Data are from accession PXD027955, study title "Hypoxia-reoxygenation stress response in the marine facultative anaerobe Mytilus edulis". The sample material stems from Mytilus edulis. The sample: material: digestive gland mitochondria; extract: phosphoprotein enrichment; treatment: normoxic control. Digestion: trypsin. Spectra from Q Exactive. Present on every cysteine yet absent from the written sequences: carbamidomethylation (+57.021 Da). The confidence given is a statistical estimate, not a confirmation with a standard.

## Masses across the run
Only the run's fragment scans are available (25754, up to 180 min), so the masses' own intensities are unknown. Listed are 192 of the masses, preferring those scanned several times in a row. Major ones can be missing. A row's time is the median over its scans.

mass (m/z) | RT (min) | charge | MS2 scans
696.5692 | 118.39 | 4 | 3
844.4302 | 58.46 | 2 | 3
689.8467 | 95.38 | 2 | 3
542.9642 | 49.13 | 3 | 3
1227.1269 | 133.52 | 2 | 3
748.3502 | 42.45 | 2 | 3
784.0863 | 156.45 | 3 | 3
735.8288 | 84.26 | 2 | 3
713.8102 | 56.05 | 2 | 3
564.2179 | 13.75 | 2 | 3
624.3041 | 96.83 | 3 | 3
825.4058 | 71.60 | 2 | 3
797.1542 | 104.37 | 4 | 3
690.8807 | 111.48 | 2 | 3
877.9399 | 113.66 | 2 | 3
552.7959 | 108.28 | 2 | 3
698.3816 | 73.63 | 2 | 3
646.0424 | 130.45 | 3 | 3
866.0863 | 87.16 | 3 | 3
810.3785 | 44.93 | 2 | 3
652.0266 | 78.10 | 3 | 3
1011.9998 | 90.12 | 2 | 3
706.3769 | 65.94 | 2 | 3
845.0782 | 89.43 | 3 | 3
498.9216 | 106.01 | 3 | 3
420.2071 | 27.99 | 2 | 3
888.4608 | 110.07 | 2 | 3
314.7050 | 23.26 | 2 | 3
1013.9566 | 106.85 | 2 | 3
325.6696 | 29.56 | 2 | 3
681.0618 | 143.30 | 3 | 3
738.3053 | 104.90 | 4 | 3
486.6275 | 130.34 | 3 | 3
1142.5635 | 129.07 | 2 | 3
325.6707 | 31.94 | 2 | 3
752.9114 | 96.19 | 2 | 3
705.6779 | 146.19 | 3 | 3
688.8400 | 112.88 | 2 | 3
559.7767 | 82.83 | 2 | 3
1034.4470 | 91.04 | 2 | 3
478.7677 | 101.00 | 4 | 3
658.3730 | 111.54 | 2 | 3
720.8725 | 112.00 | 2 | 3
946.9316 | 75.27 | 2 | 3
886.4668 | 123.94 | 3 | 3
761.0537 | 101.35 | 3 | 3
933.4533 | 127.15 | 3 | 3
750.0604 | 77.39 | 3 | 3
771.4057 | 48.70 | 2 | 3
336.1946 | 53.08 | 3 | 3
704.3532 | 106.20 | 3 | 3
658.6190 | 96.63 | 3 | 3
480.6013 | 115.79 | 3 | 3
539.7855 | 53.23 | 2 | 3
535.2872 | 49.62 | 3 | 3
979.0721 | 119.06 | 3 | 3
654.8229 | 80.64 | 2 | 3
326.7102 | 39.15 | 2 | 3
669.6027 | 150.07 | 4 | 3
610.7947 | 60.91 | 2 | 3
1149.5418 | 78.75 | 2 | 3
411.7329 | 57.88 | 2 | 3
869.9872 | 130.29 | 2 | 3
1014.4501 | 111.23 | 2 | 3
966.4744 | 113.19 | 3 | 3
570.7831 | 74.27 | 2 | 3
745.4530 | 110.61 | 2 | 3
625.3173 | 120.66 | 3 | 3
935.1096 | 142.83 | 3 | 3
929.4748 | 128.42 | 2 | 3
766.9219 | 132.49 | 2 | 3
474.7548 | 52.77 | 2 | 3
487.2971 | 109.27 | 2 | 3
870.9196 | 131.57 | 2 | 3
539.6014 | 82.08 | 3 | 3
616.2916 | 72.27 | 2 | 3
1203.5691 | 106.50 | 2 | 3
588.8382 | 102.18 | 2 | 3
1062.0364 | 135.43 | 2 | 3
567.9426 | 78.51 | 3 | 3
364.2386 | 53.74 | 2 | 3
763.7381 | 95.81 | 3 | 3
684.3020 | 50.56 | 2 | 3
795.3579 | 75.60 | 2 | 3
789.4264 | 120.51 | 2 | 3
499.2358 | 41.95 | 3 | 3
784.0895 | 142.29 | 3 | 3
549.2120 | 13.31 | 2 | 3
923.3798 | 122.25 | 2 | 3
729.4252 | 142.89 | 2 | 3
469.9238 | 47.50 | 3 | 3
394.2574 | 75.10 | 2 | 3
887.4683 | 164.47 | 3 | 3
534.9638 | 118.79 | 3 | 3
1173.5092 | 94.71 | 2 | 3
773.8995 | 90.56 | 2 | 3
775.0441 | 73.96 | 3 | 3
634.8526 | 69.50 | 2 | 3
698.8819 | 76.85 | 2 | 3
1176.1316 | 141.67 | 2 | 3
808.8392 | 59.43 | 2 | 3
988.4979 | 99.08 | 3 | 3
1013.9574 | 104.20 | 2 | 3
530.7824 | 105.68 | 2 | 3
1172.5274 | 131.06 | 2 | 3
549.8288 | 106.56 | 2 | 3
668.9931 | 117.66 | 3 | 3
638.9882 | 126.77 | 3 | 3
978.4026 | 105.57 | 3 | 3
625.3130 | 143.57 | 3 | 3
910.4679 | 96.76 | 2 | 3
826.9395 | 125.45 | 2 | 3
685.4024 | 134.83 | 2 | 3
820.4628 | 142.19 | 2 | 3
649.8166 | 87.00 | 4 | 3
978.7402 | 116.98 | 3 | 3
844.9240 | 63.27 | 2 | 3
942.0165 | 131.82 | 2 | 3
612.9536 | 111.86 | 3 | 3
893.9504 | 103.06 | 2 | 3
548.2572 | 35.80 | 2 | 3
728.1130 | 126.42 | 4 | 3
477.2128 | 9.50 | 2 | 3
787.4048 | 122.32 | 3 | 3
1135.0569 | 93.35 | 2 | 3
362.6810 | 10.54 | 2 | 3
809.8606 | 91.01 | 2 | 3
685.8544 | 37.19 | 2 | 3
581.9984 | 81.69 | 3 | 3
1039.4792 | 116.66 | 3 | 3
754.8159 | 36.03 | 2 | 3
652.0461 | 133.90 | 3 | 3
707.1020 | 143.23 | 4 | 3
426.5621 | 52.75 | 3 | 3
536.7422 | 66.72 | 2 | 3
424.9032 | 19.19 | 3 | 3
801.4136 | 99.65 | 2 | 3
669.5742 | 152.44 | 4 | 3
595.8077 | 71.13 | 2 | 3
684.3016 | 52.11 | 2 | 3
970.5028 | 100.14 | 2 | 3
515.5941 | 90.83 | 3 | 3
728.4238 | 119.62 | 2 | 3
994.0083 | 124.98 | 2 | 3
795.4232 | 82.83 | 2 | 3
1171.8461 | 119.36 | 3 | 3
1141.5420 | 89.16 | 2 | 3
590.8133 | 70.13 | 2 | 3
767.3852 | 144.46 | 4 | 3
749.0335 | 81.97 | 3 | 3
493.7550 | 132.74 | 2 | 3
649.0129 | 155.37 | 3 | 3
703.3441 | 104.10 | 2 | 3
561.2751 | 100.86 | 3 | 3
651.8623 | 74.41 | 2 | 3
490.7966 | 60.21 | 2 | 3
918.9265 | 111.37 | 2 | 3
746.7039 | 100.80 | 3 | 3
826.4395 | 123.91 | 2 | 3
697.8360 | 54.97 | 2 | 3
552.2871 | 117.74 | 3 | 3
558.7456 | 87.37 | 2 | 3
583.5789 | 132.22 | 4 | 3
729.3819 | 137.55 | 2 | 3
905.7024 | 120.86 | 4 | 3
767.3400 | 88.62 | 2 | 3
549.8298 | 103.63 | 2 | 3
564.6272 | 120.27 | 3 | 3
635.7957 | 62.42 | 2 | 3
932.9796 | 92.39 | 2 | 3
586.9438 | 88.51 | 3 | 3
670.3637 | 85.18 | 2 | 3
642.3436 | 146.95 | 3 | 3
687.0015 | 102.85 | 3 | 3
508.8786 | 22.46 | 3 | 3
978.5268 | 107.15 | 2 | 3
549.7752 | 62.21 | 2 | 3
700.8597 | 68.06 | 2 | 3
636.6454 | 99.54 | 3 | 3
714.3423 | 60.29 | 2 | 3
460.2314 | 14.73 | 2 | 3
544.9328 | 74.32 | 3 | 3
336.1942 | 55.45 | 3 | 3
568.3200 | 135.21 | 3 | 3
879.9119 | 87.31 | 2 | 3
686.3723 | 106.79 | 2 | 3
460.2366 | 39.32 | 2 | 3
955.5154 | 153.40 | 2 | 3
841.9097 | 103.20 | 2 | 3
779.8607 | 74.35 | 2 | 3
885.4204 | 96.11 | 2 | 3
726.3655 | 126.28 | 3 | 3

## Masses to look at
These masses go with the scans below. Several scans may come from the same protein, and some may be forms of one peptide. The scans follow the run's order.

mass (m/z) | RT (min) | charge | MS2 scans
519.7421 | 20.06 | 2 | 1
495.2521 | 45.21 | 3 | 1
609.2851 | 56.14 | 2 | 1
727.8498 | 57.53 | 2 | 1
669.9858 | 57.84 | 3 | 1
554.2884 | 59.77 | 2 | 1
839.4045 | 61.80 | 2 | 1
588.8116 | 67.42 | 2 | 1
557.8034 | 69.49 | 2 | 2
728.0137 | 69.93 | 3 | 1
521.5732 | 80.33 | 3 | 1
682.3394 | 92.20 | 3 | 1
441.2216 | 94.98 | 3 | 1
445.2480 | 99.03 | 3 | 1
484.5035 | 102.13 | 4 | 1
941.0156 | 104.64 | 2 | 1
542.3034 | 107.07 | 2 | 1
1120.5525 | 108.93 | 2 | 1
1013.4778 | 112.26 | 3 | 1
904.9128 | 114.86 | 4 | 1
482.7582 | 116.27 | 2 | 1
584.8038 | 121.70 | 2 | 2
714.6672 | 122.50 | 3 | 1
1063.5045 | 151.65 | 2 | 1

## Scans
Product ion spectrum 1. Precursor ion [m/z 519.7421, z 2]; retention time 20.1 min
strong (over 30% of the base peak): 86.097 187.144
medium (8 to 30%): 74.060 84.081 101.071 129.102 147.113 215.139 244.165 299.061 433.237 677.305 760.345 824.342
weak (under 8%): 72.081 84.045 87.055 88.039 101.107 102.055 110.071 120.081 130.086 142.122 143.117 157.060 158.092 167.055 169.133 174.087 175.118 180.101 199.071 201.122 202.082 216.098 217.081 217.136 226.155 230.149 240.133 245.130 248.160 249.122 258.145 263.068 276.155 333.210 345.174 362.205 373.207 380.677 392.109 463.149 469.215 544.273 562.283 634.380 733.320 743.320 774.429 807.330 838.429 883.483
Matched peaks:
  74.060 a1
  84.045 immonium E-H2O
  84.081 immonium K-NH3
  86.097 immonium L/I
  87.055 immonium N
  88.039 immonium D
  101.107 immonium K
  102.055 immonium E
  129.102 y1-H2O
  130.086 y1-NH3
  147.113 y1
  187.144 a2
  215.139 b2
  216.098 int. NT
  230.149 y2-H2O
  248.160 y2
  263.068 int. M[Oxidation]D
  345.174 y3-NH3
  362.205 y3
  392.109 int. M[Oxidation]DE
  433.237 y4
  463.149 int. M[Oxidation]DEA
  469.215 y8++
  544.273 y5-H2O
  562.283 y5
  677.305 y6
  760.345 y7-CH4SO
  824.342 y7
Match: TIM[Oxidation]DEANTK
Chance of being right: 99%

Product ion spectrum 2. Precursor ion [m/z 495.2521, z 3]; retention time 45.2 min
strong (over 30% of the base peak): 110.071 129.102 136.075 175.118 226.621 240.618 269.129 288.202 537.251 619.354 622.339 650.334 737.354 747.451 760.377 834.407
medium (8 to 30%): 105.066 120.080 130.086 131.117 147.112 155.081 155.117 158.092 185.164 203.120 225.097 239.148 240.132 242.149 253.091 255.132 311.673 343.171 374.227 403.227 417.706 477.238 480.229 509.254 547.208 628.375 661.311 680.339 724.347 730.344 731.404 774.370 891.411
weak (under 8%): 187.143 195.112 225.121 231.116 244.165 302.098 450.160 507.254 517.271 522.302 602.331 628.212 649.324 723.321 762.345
Matched peaks:
  110.071 immonium H
  136.075 immonium Y
  155.081 int. PG
  158.092 y1-NH3
  175.118 y1
  225.097 int. DH-CO
  240.618 b4++
  253.091 int. DH
  269.129 b5++
  288.202 y2
  343.171 b3
  403.227 y3
  417.706 y7++
  450.160 int. GYND
  480.229 b4
  509.254 a5
  517.271 y4
  537.251 b5
  622.339 a6
  650.334 b6
  680.339 y5
  737.354 y6
  834.407 y7
Match: ARDHGLPGYNDIR
Chance of being right: 99%

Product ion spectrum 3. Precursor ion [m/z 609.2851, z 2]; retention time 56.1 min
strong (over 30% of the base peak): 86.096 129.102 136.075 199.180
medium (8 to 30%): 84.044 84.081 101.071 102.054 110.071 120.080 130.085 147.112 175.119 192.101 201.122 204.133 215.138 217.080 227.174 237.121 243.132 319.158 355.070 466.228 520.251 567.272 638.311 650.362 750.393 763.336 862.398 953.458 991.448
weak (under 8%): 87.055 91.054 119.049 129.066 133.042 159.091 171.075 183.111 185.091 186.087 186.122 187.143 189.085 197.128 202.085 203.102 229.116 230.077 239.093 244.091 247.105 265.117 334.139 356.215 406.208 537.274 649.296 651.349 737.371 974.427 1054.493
Matched peaks:
  84.044 immonium E-H2O
  84.081 immonium K-NH3
  102.054 immonium E
  120.080 immonium F
  129.102 y1-H2O
  130.085 y1-NH3
  136.075 immonium Y
  147.112 y1
  186.122 y2-H2O
  204.133 y2
  237.121 a2
  247.105 b2-H2O
  265.117 b2
  319.158 y3
  334.139 b3-H2O
  466.228 y4
  567.272 y5
  638.311 y6
  737.371 y7
  953.458 y9
  1054.493 y10
Match: YTSEVATFDGK
Chance of being right: 99%
Probably co-isolated: LLEVNENCVK (2+, m/z 609.31): b2 227.174, b3 356.215, y3 406.208, y4 520.251, y5 649.296, y6 763.336, y7 862.398, y8 991.448

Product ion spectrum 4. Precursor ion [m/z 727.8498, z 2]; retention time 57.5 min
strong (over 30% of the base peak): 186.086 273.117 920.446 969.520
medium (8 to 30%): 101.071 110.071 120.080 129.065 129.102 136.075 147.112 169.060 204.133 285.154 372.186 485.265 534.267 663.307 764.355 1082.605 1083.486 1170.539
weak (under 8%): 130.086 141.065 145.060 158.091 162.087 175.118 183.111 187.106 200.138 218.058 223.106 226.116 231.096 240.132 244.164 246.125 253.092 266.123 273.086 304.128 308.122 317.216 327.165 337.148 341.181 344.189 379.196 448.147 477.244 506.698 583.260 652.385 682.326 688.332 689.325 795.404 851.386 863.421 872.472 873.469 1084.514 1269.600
Matched peaks:
  101.071 immonium Q
  129.102 y1-H2O
  130.086 y1-NH3
  136.075 immonium Y
  147.112 y1
  158.091 a2
  169.060 b2-NH3
  186.086 b2
  187.106 y2-NH3
  204.133 y2
  218.058 int. GC
  231.096 int. TE
  285.154 b3
  308.122 int. SYG
  317.216 y3
  344.189 a4
  372.186 b4
  448.147 int. TEGC
  477.244 y4
  534.267 y5
  663.307 y6
  764.355 y7
  863.421 y8
  920.446 y9
  1170.539 y11
  1269.600 y12
Match: GQVSYGVTEGCIGK
Chance of being right: 99%
Probably co-isolated: SGQVIPGYGHAVLR (2+, m/z 727.40): b2 145.060, y1 175.118, b3 273.117, b5 485.265, y6 652.385, y8 872.472, y9 969.520, y10 1082.605

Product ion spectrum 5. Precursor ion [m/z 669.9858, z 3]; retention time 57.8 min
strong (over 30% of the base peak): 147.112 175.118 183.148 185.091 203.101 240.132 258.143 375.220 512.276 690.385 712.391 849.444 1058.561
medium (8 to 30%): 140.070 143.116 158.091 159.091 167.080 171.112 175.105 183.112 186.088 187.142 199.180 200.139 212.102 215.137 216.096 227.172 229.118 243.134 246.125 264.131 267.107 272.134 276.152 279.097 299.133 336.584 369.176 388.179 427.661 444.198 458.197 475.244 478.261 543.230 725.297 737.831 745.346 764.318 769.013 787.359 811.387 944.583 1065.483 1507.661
Matched peaks:
  147.112 y1
  159.091 immonium W
  175.105 a2
  185.091 b2-H2O
  203.101 b2
  216.096 int. TN
  229.118 int. VE
  258.143 y2-H2O
  276.152 y2
  299.133 b3-H2O
  375.220 y3
  388.179 b4
  512.276 y4
  712.391 y6
  849.444 y7
Match: TTNALNDDQWHTVHVEK
Chance of being right: 99%

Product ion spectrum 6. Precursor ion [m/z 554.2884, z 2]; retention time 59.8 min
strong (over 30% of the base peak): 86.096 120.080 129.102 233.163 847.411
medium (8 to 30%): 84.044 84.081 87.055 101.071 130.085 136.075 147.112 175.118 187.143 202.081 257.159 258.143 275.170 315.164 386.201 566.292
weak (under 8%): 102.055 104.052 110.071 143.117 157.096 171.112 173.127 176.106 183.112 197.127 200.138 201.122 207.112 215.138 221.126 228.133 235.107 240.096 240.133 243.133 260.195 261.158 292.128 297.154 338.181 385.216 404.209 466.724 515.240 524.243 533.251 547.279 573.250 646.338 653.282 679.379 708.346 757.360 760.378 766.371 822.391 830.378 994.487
Matched peaks:
  84.044 immonium E-H2O
  84.081 immonium K-NH3
  86.096 immonium L/I
  87.055 immonium N
  101.071 immonium Q
  102.055 immonium E
  120.080 immonium F
  129.102 y1-H2O
  130.085 y1-NH3
  147.112 y1
  200.138 int. NL-CO
  202.081 int. SN
  207.112 int. FS-CO
  215.138 int. LE-CO
  228.133 int. NL
  233.163 a2
  235.107 int. FS
  243.133 int. LE
  257.159 y2-H2O
  258.143 y2-NH3
  261.158 b2
  275.170 y2
  297.154 int. SNL-H2O
  315.164 int. SNL
  386.201 y3-H2O
  404.209 y3
  515.240 y4-H2O
  533.251 y4
  646.338 y5
  760.378 y6
  830.378 y7-NH3
  847.411 y7
  994.487 y8
Match: LFSNLEEQK
Chance of being right: 99%

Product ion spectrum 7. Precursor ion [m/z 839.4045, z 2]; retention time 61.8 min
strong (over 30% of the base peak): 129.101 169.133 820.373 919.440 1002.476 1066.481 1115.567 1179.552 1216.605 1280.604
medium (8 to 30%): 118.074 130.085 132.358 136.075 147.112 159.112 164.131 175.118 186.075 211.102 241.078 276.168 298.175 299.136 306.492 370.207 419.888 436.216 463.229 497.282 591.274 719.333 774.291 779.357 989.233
Matched peaks:
  175.118 y1
  276.168 y2
  298.175 int. PVT
  299.136 b4
  591.274 y5
  719.333 y6
  820.373 y7
  919.440 y8
  1002.476 y9-CH4SO
  1066.481 y9
  1115.567 y10-CH4SO
  1179.552 y10
  1216.605 y11-CH4SO
  1280.604 y11
Match: SGGPVTLM[Oxidation]VTQGEETR
Chance of being right: 99%

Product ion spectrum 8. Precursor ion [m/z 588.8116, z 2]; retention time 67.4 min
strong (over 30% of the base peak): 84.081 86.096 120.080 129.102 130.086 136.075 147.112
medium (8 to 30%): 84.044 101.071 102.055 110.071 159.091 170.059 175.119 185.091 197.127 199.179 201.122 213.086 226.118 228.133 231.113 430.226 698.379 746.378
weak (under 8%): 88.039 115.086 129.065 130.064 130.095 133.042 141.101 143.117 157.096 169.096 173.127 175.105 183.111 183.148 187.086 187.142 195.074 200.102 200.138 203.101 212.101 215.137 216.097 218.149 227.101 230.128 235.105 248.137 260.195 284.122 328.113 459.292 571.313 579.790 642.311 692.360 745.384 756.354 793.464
Matched peaks:
  84.044 immonium Q-NH3
  84.081 immonium K-NH3
  86.096 immonium L/I
  101.071 a1
  120.080 immonium F
  129.102 y1-H2O
  130.086 y1-NH3
  147.112 y1
  159.091 immonium W
  248.137 a2
  260.195 y2
  459.292 y4
  698.379 y6-NH3
Match: QFWQQAQIK
Chance of being right: 85%
Close rivals: something unlisted, 15%

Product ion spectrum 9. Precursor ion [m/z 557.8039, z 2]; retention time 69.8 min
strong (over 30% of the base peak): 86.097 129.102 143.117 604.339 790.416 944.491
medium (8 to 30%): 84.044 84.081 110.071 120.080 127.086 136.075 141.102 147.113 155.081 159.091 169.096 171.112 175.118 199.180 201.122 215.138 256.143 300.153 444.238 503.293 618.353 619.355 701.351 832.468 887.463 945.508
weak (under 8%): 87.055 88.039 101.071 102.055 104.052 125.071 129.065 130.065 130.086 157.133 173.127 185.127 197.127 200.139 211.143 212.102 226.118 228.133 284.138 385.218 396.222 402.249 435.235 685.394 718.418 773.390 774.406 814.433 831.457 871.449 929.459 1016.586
Matched peaks:
  86.097 immonium L/I
  87.055 immonium N
  127.086 int. GP-CO
  143.117 a2
  155.081 int. GP
  159.091 immonium W
  171.112 b2
  175.118 y1
  200.139 a3
  228.133 b3
  256.143 int. PW-CO
  284.138 int. PW
  385.218 y3-NH3
  402.249 y3
  435.235 y7-H2O++
  444.238 y7++
  503.293 y4
  604.339 y5
  773.390 y6-NH3
  790.416 y6
  887.463 y7
  944.491 y8
Match: AVGPWTTNLR
Chance of being right: 99%

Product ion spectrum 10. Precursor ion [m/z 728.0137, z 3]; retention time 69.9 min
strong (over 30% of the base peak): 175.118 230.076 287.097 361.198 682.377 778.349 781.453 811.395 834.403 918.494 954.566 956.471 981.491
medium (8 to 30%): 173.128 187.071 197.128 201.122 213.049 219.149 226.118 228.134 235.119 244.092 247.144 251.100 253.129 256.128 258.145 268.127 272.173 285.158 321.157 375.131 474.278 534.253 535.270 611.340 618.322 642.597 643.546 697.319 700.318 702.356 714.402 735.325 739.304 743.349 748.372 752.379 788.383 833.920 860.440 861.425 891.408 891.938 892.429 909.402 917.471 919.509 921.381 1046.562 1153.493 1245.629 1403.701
Matched peaks:
  175.118 y1
  213.049 b2-NH3
  230.076 b2
  287.097 b3
  361.198 y2
  474.278 y3
  611.340 y4
  682.377 y5
  752.379 y12++
  781.453 y6
  918.494 y7
  1046.562 y8
Match: NDGIDYTNNQQHVAHLWR as its M+1 isotope
Chance of being right: 90%

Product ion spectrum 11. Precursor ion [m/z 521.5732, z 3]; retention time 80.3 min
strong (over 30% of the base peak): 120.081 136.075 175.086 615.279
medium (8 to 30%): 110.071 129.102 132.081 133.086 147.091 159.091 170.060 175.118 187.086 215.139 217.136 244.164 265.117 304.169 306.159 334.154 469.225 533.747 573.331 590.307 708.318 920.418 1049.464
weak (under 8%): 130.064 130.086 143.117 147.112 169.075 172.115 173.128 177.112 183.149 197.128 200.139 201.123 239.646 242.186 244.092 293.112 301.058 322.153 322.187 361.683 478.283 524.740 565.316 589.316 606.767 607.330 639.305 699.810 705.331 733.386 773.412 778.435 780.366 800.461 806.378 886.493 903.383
Matched peaks:
  120.081 immonium F
  136.075 immonium Y
  159.091 immonium W
  175.118 y1
  239.646 y3++
  244.092 int. EN
  265.117 int. YE-CO
  293.112 int. YE
  304.169 y4++
  306.159 a2
  322.187 y2
  334.154 b2
  361.683 y5++
  469.225 y7++
  478.283 y3
  524.740 y8-H2O++
  533.747 y8++
  589.316 y4-H2O
  590.307 y4-NH3
  606.767 y9-NH3++
  607.330 y4
  615.279 y9++
  699.810 y10-NH3++
  705.331 y5-NH3
  708.318 y10++
  806.378 y6-NH3
  920.418 y7-NH3
  1049.464 y8-NH3
Match: FWYENTDERFR
Chance of being right: 99%

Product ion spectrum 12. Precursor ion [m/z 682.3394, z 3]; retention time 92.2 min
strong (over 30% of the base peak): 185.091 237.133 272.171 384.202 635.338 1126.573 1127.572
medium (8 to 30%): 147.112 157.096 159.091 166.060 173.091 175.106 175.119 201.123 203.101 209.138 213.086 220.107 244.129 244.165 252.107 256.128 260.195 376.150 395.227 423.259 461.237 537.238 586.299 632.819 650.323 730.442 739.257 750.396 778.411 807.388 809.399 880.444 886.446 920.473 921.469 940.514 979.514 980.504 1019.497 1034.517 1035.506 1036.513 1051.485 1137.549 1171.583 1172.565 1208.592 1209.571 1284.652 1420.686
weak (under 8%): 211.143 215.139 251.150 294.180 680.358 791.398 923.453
Matched peaks:
  147.112 y1
  175.106 a2
  185.091 b2-H2O
  203.101 b2
  256.128 b3-H2O
  260.195 y2
  376.150 int. PDY
  423.259 y3
  586.299 y10++
  635.338 y5
  778.411 y14++
  807.388 y7
  886.446 y16++
  920.473 y8
  1034.517 y9
  1171.583 y10
  1284.652 y11
Match: TTATDGTILHNIGDPDYIK
Chance of being right: 90%

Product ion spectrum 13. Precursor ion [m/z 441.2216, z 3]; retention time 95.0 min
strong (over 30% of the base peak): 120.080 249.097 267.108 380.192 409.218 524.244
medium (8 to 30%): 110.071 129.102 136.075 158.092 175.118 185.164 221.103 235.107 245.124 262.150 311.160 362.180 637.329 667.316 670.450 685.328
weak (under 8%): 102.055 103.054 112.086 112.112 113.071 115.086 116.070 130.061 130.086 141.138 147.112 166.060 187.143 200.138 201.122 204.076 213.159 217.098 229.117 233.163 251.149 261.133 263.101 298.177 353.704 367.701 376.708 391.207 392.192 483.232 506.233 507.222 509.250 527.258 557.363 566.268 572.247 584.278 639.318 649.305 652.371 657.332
Matched peaks:
  102.055 a1
  110.071 immonium H
  112.086 immonium R-NH3
  120.080 immonium F
  158.092 y1-NH3
  175.118 y1
  201.122 int. LD-CO
  217.098 int. FS-H2O
  229.117 int. LD
  235.107 int. FS
  245.124 y2-NH3
  249.097 b2-H2O
  251.149 int. HL
  262.150 y2
  263.101 int. DF
  267.108 b2
  362.180 b3-H2O
  380.192 b3
  391.207 y3-H2O
  392.192 y3-NH3
  409.218 y3
  506.233 y4-H2O
  507.222 y4-NH3
  509.250 b4-H2O
  524.244 y4
  527.258 b4
  566.268 b5-H2O
  584.278 b5
  637.329 y5
  657.332 a6
  667.316 b6-H2O
  685.328 b6
Match: EHLFGTLDFSR
Chance of being right: 99%

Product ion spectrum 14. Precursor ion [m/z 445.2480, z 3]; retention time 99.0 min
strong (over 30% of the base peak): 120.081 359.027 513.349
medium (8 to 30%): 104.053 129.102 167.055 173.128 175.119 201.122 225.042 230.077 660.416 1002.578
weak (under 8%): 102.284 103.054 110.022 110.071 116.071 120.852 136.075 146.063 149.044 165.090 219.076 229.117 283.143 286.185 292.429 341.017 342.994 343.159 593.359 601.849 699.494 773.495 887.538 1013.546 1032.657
Matched peaks:
  104.053 immonium M
  120.081 immonium F
  175.119 y1
  219.076 b2
  286.185 y2-NH3
  343.159 int. IDN
  513.349 y4
  601.849 y10++
  660.416 y5
  773.495 y6
  887.538 y7
  1002.578 y8
Match: MSIDNIFPLKR
Chance of being right: 99%

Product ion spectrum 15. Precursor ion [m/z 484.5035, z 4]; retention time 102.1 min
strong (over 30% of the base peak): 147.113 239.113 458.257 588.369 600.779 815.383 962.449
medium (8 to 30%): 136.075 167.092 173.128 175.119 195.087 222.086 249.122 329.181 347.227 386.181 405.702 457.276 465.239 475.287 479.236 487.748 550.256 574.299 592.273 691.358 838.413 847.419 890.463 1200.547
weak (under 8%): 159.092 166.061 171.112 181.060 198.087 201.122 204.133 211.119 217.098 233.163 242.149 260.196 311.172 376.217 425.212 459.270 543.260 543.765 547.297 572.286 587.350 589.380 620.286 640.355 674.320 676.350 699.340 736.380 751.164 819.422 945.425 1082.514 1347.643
Matched peaks:
  147.113 y1
  173.128 int. SL-CO
  201.122 int. SL
  211.119 a2
  239.113 b2
  242.149 int. LQ
  260.196 y2
  311.172 int. LQS-H2O
  329.181 int. LQS
  347.227 y3
  386.181 b3
  405.702 b7++
  457.276 y4-H2O
  458.257 y4-NH3
  475.287 y4
  479.236 b8++
  543.260 b9++
  543.765 b9++ iso1
  588.369 y5
  600.779 b10++
  1200.547 b10
Match: THFGRPNFQDFLQSLK
Chance of being right: 99%

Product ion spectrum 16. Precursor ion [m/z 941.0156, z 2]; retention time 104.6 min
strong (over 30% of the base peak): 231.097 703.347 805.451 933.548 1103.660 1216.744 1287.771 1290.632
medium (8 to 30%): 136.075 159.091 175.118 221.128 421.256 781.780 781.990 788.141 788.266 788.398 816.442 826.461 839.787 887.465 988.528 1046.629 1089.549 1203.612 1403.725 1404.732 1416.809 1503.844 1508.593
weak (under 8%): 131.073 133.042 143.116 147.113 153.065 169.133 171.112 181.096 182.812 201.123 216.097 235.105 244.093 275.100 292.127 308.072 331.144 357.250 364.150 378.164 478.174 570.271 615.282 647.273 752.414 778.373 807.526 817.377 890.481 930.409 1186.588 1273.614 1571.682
Matched peaks:
  143.116 int. LG-CO
  171.112 int. LG
  175.118 y1
  231.097 b2
  235.105 int. FS
  364.150 int. EFS
  378.164 b3
  421.256 y3
  805.451 y7
  890.481 y16++
  933.548 y8
  1046.629 y9
  1103.660 y10
  1216.744 y11
  1287.771 y12
  1416.809 y13
  1503.844 y14
Match: TEFSEALGLKPTSVFVR
Chance of being right: 90%

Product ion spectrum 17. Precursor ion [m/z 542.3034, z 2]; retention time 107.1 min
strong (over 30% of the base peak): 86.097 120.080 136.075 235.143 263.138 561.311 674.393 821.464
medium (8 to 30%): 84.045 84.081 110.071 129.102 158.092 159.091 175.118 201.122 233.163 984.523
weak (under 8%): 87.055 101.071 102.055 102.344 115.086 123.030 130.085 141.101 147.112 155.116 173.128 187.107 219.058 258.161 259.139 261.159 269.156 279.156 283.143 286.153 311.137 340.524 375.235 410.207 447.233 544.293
Matched peaks:
  86.097 immonium L/I
  120.080 immonium F
  136.075 immonium Y
  158.092 y1-NH3
  159.091 immonium W
  173.128 int. VT-CO
  175.118 y1
  201.122 int. VT
  233.163 int. FI-CO
  235.143 a2
  258.161 int. WV-CO
  259.139 y2-NH3
  261.159 int. FI
  263.138 b2
  283.143 int. YF-CO
  286.153 int. WV
  311.137 int. YF
  375.235 y3
  410.207 b3
  447.233 int. FIW
  544.293 y4-NH3
  561.311 y4
  674.393 y5
  821.464 y6
  984.523 y7
Match: VYFIWVTR
Chance of being right: 50%
Close rivals: VYFLWVTR, 50%
Mass alone cannot separate the I and L versions.

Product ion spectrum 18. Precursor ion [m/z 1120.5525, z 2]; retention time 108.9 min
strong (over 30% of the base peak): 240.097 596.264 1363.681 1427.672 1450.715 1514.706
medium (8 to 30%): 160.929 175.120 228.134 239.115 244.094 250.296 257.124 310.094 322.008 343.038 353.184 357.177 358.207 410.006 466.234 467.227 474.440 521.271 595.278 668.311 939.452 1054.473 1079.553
Matched peaks:
  228.134 int. LN
  239.115 b2-H2O
  240.097 b2-NH3
  257.124 b2
  353.184 b3-NH3
  357.177 int. LNE
  358.207 y4
  466.234 b4-H2O
  467.227 b4-NH3
  521.271 y5
  595.278 b5-H2O
  596.264 b5-NH3
  668.311 y6
  939.452 y9
  1054.473 y10
  1363.681 y13-CH4SO
  1427.672 y13
  1450.715 y14-CH4SO
  1514.706 y14
Match: QQLNEISPYIDGTLM[Oxidation]YGPGK
Chance of being right: 90%

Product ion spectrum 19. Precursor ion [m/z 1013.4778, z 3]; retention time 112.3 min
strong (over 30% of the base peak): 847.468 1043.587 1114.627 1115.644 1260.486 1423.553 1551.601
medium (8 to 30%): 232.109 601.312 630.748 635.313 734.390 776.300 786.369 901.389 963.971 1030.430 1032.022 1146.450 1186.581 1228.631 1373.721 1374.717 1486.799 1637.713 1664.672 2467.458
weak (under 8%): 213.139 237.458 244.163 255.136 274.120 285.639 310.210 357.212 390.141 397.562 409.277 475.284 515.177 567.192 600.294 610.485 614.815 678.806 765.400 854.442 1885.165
Matched peaks: nothing assigned
Match: unknown

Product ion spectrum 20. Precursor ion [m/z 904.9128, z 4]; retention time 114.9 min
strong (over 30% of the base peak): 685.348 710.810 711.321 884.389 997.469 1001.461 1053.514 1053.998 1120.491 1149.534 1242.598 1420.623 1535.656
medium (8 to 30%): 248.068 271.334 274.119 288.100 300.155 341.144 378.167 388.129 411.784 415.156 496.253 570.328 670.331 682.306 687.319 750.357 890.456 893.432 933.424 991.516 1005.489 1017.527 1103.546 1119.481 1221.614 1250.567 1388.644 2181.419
Matched peaks:
  378.167 b3
  415.156 int. DANN
  496.253 y3
  570.328 int. PPLYV
  682.306 y11++
  710.810 y12++
  933.424 y7
  1119.481 y9
  1120.491 y9 iso1
  1420.623 y12
  1535.656 y13
Match: VYDANNIEEGDKYPPLYVDGPFGEGHQDWYK as its M+1 isotope
Chance of being right: 45%
Close rivals: VYDAN[Deamidated]NIEEGDKYPPLYVDGPFGEGHQDWYK, 10%; VYDANN[Deamidated]IEEGDKYPPLYVDGPFGEGHQDWYK, 5%; something unlisted, 40%
The 1 Da shift has two readings: isotope or deamidation.

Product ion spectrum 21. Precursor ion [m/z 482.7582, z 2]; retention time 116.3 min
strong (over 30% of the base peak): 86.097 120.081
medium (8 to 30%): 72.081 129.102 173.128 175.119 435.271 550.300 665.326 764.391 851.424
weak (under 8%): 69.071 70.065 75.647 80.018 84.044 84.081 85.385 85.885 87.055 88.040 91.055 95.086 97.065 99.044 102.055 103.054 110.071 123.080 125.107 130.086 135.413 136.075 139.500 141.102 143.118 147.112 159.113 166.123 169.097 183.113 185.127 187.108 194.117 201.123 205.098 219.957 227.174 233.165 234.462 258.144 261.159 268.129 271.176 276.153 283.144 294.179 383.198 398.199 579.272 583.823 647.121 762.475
Matched peaks:
  72.081 immonium V
  86.097 immonium L/I
  88.040 immonium D
  120.081 immonium F
  159.113 int. SV-CO
  169.097 int. SV-H2O
  173.128 a2
  175.119 y1
  183.113 b2-H2O
  187.108 int. SV
  201.123 b2
  233.165 int. FL-CO
  261.159 int. FL
  271.176 y2-NH3
  435.271 y3
  550.300 y4
  665.326 y5
  764.391 y6
  851.424 y7
Match: LSVDDFLR
Chance of being right: 99%

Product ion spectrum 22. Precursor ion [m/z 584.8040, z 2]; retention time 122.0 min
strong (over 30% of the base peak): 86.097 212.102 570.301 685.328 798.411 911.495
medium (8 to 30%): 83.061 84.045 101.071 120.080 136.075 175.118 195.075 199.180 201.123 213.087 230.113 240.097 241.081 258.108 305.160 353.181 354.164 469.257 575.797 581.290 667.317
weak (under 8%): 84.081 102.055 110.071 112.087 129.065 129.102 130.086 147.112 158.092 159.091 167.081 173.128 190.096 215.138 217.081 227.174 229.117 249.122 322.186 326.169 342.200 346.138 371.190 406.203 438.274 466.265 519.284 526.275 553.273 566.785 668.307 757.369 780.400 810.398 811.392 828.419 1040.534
Matched peaks:
  84.045 immonium E-H2O
  86.097 immonium L/I
  101.071 a1
  102.055 immonium E
  112.087 immonium R-NH3
  120.080 immonium F
  158.092 y1-NH3
  175.118 y1
  199.180 int. LL-CO
  201.123 int. LD-CO
  217.081 int. DT
  227.174 int. LL
  229.117 int. LD
  230.113 a2
  240.097 b2-H2O
  241.081 b2-NH3
  249.122 int. TF
  258.108 b2
  305.160 y2-NH3
  322.186 y2
  342.200 int. LLD
  353.181 b3-H2O
  354.164 b3-NH3
  371.190 b3
  466.265 b4-H2O
  469.257 y3
  553.273 y4-NH3
  570.301 y4
  575.797 p-H2O++
  581.290 b5-H2O
  667.317 y5-H2O
  668.307 y5-NH3
  685.328 y5
  780.400 y6-H2O
  798.411 y6
  911.495 y7
  1040.534 y8
Match: QELLDTFFR
Chance of being right: 99%

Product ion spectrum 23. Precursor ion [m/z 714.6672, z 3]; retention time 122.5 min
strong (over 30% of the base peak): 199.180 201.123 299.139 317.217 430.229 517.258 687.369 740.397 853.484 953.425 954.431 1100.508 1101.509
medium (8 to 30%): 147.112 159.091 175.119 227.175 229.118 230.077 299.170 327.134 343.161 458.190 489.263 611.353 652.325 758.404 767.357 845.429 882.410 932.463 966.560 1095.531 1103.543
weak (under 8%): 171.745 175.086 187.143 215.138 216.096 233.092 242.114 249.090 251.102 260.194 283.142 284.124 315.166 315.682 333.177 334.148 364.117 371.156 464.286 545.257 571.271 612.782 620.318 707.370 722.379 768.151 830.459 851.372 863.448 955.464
Matched peaks:
  147.112 y1
  201.123 a2
  216.096 int. SAG
  229.118 b2
  242.114 int. SPG
  284.124 int. PGE
  315.166 a3
  315.682 y6++
  333.177 y3
  343.161 b3
  364.117 int. DTM[Oxidation]
  371.156 int. SPGE
  430.229 y4
  458.190 b4
  517.258 y5
  571.271 b5
  612.782 y12-H2O++
  687.369 y7
  740.397 y8-H2O
  758.404 y8
  845.429 y9
  882.410 b8-H2O
  932.463 y10
  1095.531 y11
Match: DLNDLIDTM[Oxidation]YSSAGLSPGEK
Chance of being right: 99%

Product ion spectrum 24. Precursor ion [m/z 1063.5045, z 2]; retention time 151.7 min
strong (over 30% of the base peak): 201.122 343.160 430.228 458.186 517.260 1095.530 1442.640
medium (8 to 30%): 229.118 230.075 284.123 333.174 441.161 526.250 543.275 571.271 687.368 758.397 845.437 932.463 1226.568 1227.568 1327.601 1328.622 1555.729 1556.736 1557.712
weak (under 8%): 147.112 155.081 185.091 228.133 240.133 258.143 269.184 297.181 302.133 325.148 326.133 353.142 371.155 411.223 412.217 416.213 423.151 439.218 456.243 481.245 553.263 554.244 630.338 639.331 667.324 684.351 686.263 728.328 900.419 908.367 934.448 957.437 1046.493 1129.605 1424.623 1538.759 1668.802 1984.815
Against scan 23, the neutral mass is about 15.99 Da lighter. Recurring here: that scan's y3, y4, y5, y7, y8, y9, y10 and y11.
Matched peaks:
  147.112 y1
  155.081 int. PG
  185.091 int. SP
  201.122 a2
  228.133 int. LN
  229.118 b2
  230.075 int. ND
  258.143 y2-H2O
  284.123 int. PGE
  325.148 b3-H2O
  326.133 b3-NH3
  333.174 y3
  343.160 b3
  371.155 int. SPGE
  412.217 y4-H2O
  430.228 y4
  441.161 b4-NH3
  456.243 int. LNDL
  458.186 b4
  517.260 y5
  543.275 a5
  553.263 b5-H2O
  554.244 b5-NH3
  571.271 b5
  630.338 y6
  667.324 b6-NH3
  684.351 b6
  687.368 y7
  758.397 y8
  845.437 y9
  900.419 b8
  932.463 y10
  1095.530 y11
  1226.568 y12
  1227.568 y12 iso1
  1327.601 y13
  1424.623 y14-H2O
  1442.640 y14
  1555.729 y15
  1556.736 y15 iso1
  1668.802 y16
Match: DLNDLIDTMYSSAGLSPGEK
Chance of being right: 99%

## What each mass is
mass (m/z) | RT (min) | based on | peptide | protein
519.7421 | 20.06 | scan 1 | TIM[Oxidation]DEANTK | NAD(P)H oxidase (H2O2-forming) (A0A8S3QDP3)
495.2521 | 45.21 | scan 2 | ARDHGLPGYNDIR | NAD(P)H oxidase (H2O2-forming) (A0A8S3QDP3)
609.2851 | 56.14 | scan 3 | YTSEVATFDGK | CNTNAP2 (A0A8S3TT67)
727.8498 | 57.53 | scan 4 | GQVSYGVTEGCIGK | CNTNAP2 (A0A8S3TT67)
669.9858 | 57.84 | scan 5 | TTNALNDDQWHTVHVEK | CNTNAP2 (A0A8S3TT67)
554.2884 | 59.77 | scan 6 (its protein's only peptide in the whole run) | LFSNLEEQK | Methyltransferase-like protein 7A (A0A8S3V5G0) (rests on one peptide)
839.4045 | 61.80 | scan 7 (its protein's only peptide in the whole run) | SGGPVTLM[Oxidation]VTQGEETR | MPDZ (A0A8S3UTV9) (rests on one peptide)
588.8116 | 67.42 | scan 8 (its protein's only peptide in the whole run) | QFWQQAQIK | Alpha-N-acetylglucosaminidase (A0A8S3RKQ3) (rests on one peptide)
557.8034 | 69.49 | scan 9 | AVGPWTTNLR | NAD(P)H oxidase (H2O2-forming) (A0A8S3QDP3)
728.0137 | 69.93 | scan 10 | NDGIDYTNNQQHVAHLWR as its M+1 isotope | CNTNAP2 (A0A8S3TT67)
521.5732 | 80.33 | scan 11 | FWYENTDERFR | NAD(P)H oxidase (H2O2-forming) (A0A8S3QDP3)
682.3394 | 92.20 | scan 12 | TTATDGTILHNIGDPDYIK | CNTNAP2 (A0A8S3TT67)
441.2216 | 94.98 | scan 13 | EHLFGTLDFSR | NAD(P)H oxidase (H2O2-forming) (A0A8S3QDP3)
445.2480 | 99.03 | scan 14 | MSIDNIFPLKR | CNTNAP2 (A0A8S3TT67)
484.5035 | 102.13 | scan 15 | THFGRPNFQDFLQSLK | NAD(P)H oxidase (H2O2-forming) (A0A8S3QDP3)
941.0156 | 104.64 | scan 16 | TEFSEALGLKPTSVFVR | NAD(P)H oxidase (H2O2-forming) (A0A8S3QDP3)
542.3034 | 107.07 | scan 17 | VYFIWVTR (I or L uncertain) | NAD(P)H oxidase (H2O2-forming) (A0A8S3QDP3)
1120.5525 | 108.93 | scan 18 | QQLNEISPYIDGTLM[Oxidation]YGPGK | NAD(P)H oxidase (H2O2-forming) (A0A8S3QDP3)
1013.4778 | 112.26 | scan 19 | unassigned | -
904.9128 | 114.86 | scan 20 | VYDANNIEEGDKYPPLYVDGPFGEGHQDWYK as its M+1 isotope (only a guess) | NAD(P)H oxidase (H2O2-forming) (A0A8S3QDP3), if the peptide is right
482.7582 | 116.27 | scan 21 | LSVDDFLR | MAO (A0A8S3QDR5)
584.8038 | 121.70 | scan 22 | QELLDTFFR | NAD(P)H oxidase (H2O2-forming) (A0A8S3QDP3)
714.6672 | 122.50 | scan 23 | DLNDLIDTM[Oxidation]YSSAGLSPGEK | NAD(P)H oxidase (H2O2-forming) (A0A8S3QDP3)
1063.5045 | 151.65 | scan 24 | DLNDLIDTMYSSAGLSPGEK | NAD(P)H oxidase (H2O2-forming) (A0A8S3QDP3)

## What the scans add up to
- Scans 1, 2, 9, 11, 13, 15, 16, 17, 18, 22, 23 and 24: 11 peptides of NAD(P)H oxidase (H2O2-forming) (MEDL_7909, A0A8S3QDP3). These scans cover residues 159-178, 435-445, 456-468, 551-561, 802-810, 814-822, 858-874, 948-967, 1357-1366, 1436-1443 and 1510-1525 of its 1571 residues. Scan 20 may belong here too.
- Scans 3, 4, 5, 10, 12 and 14: 6 peptides of CNTNAP2 (MEDL_49520, A0A8S3TT67). These scans cover residues 187-197, 843-861, 887-903, 972-985, 1102-1119 and 1176-1186 of its 1314 residues.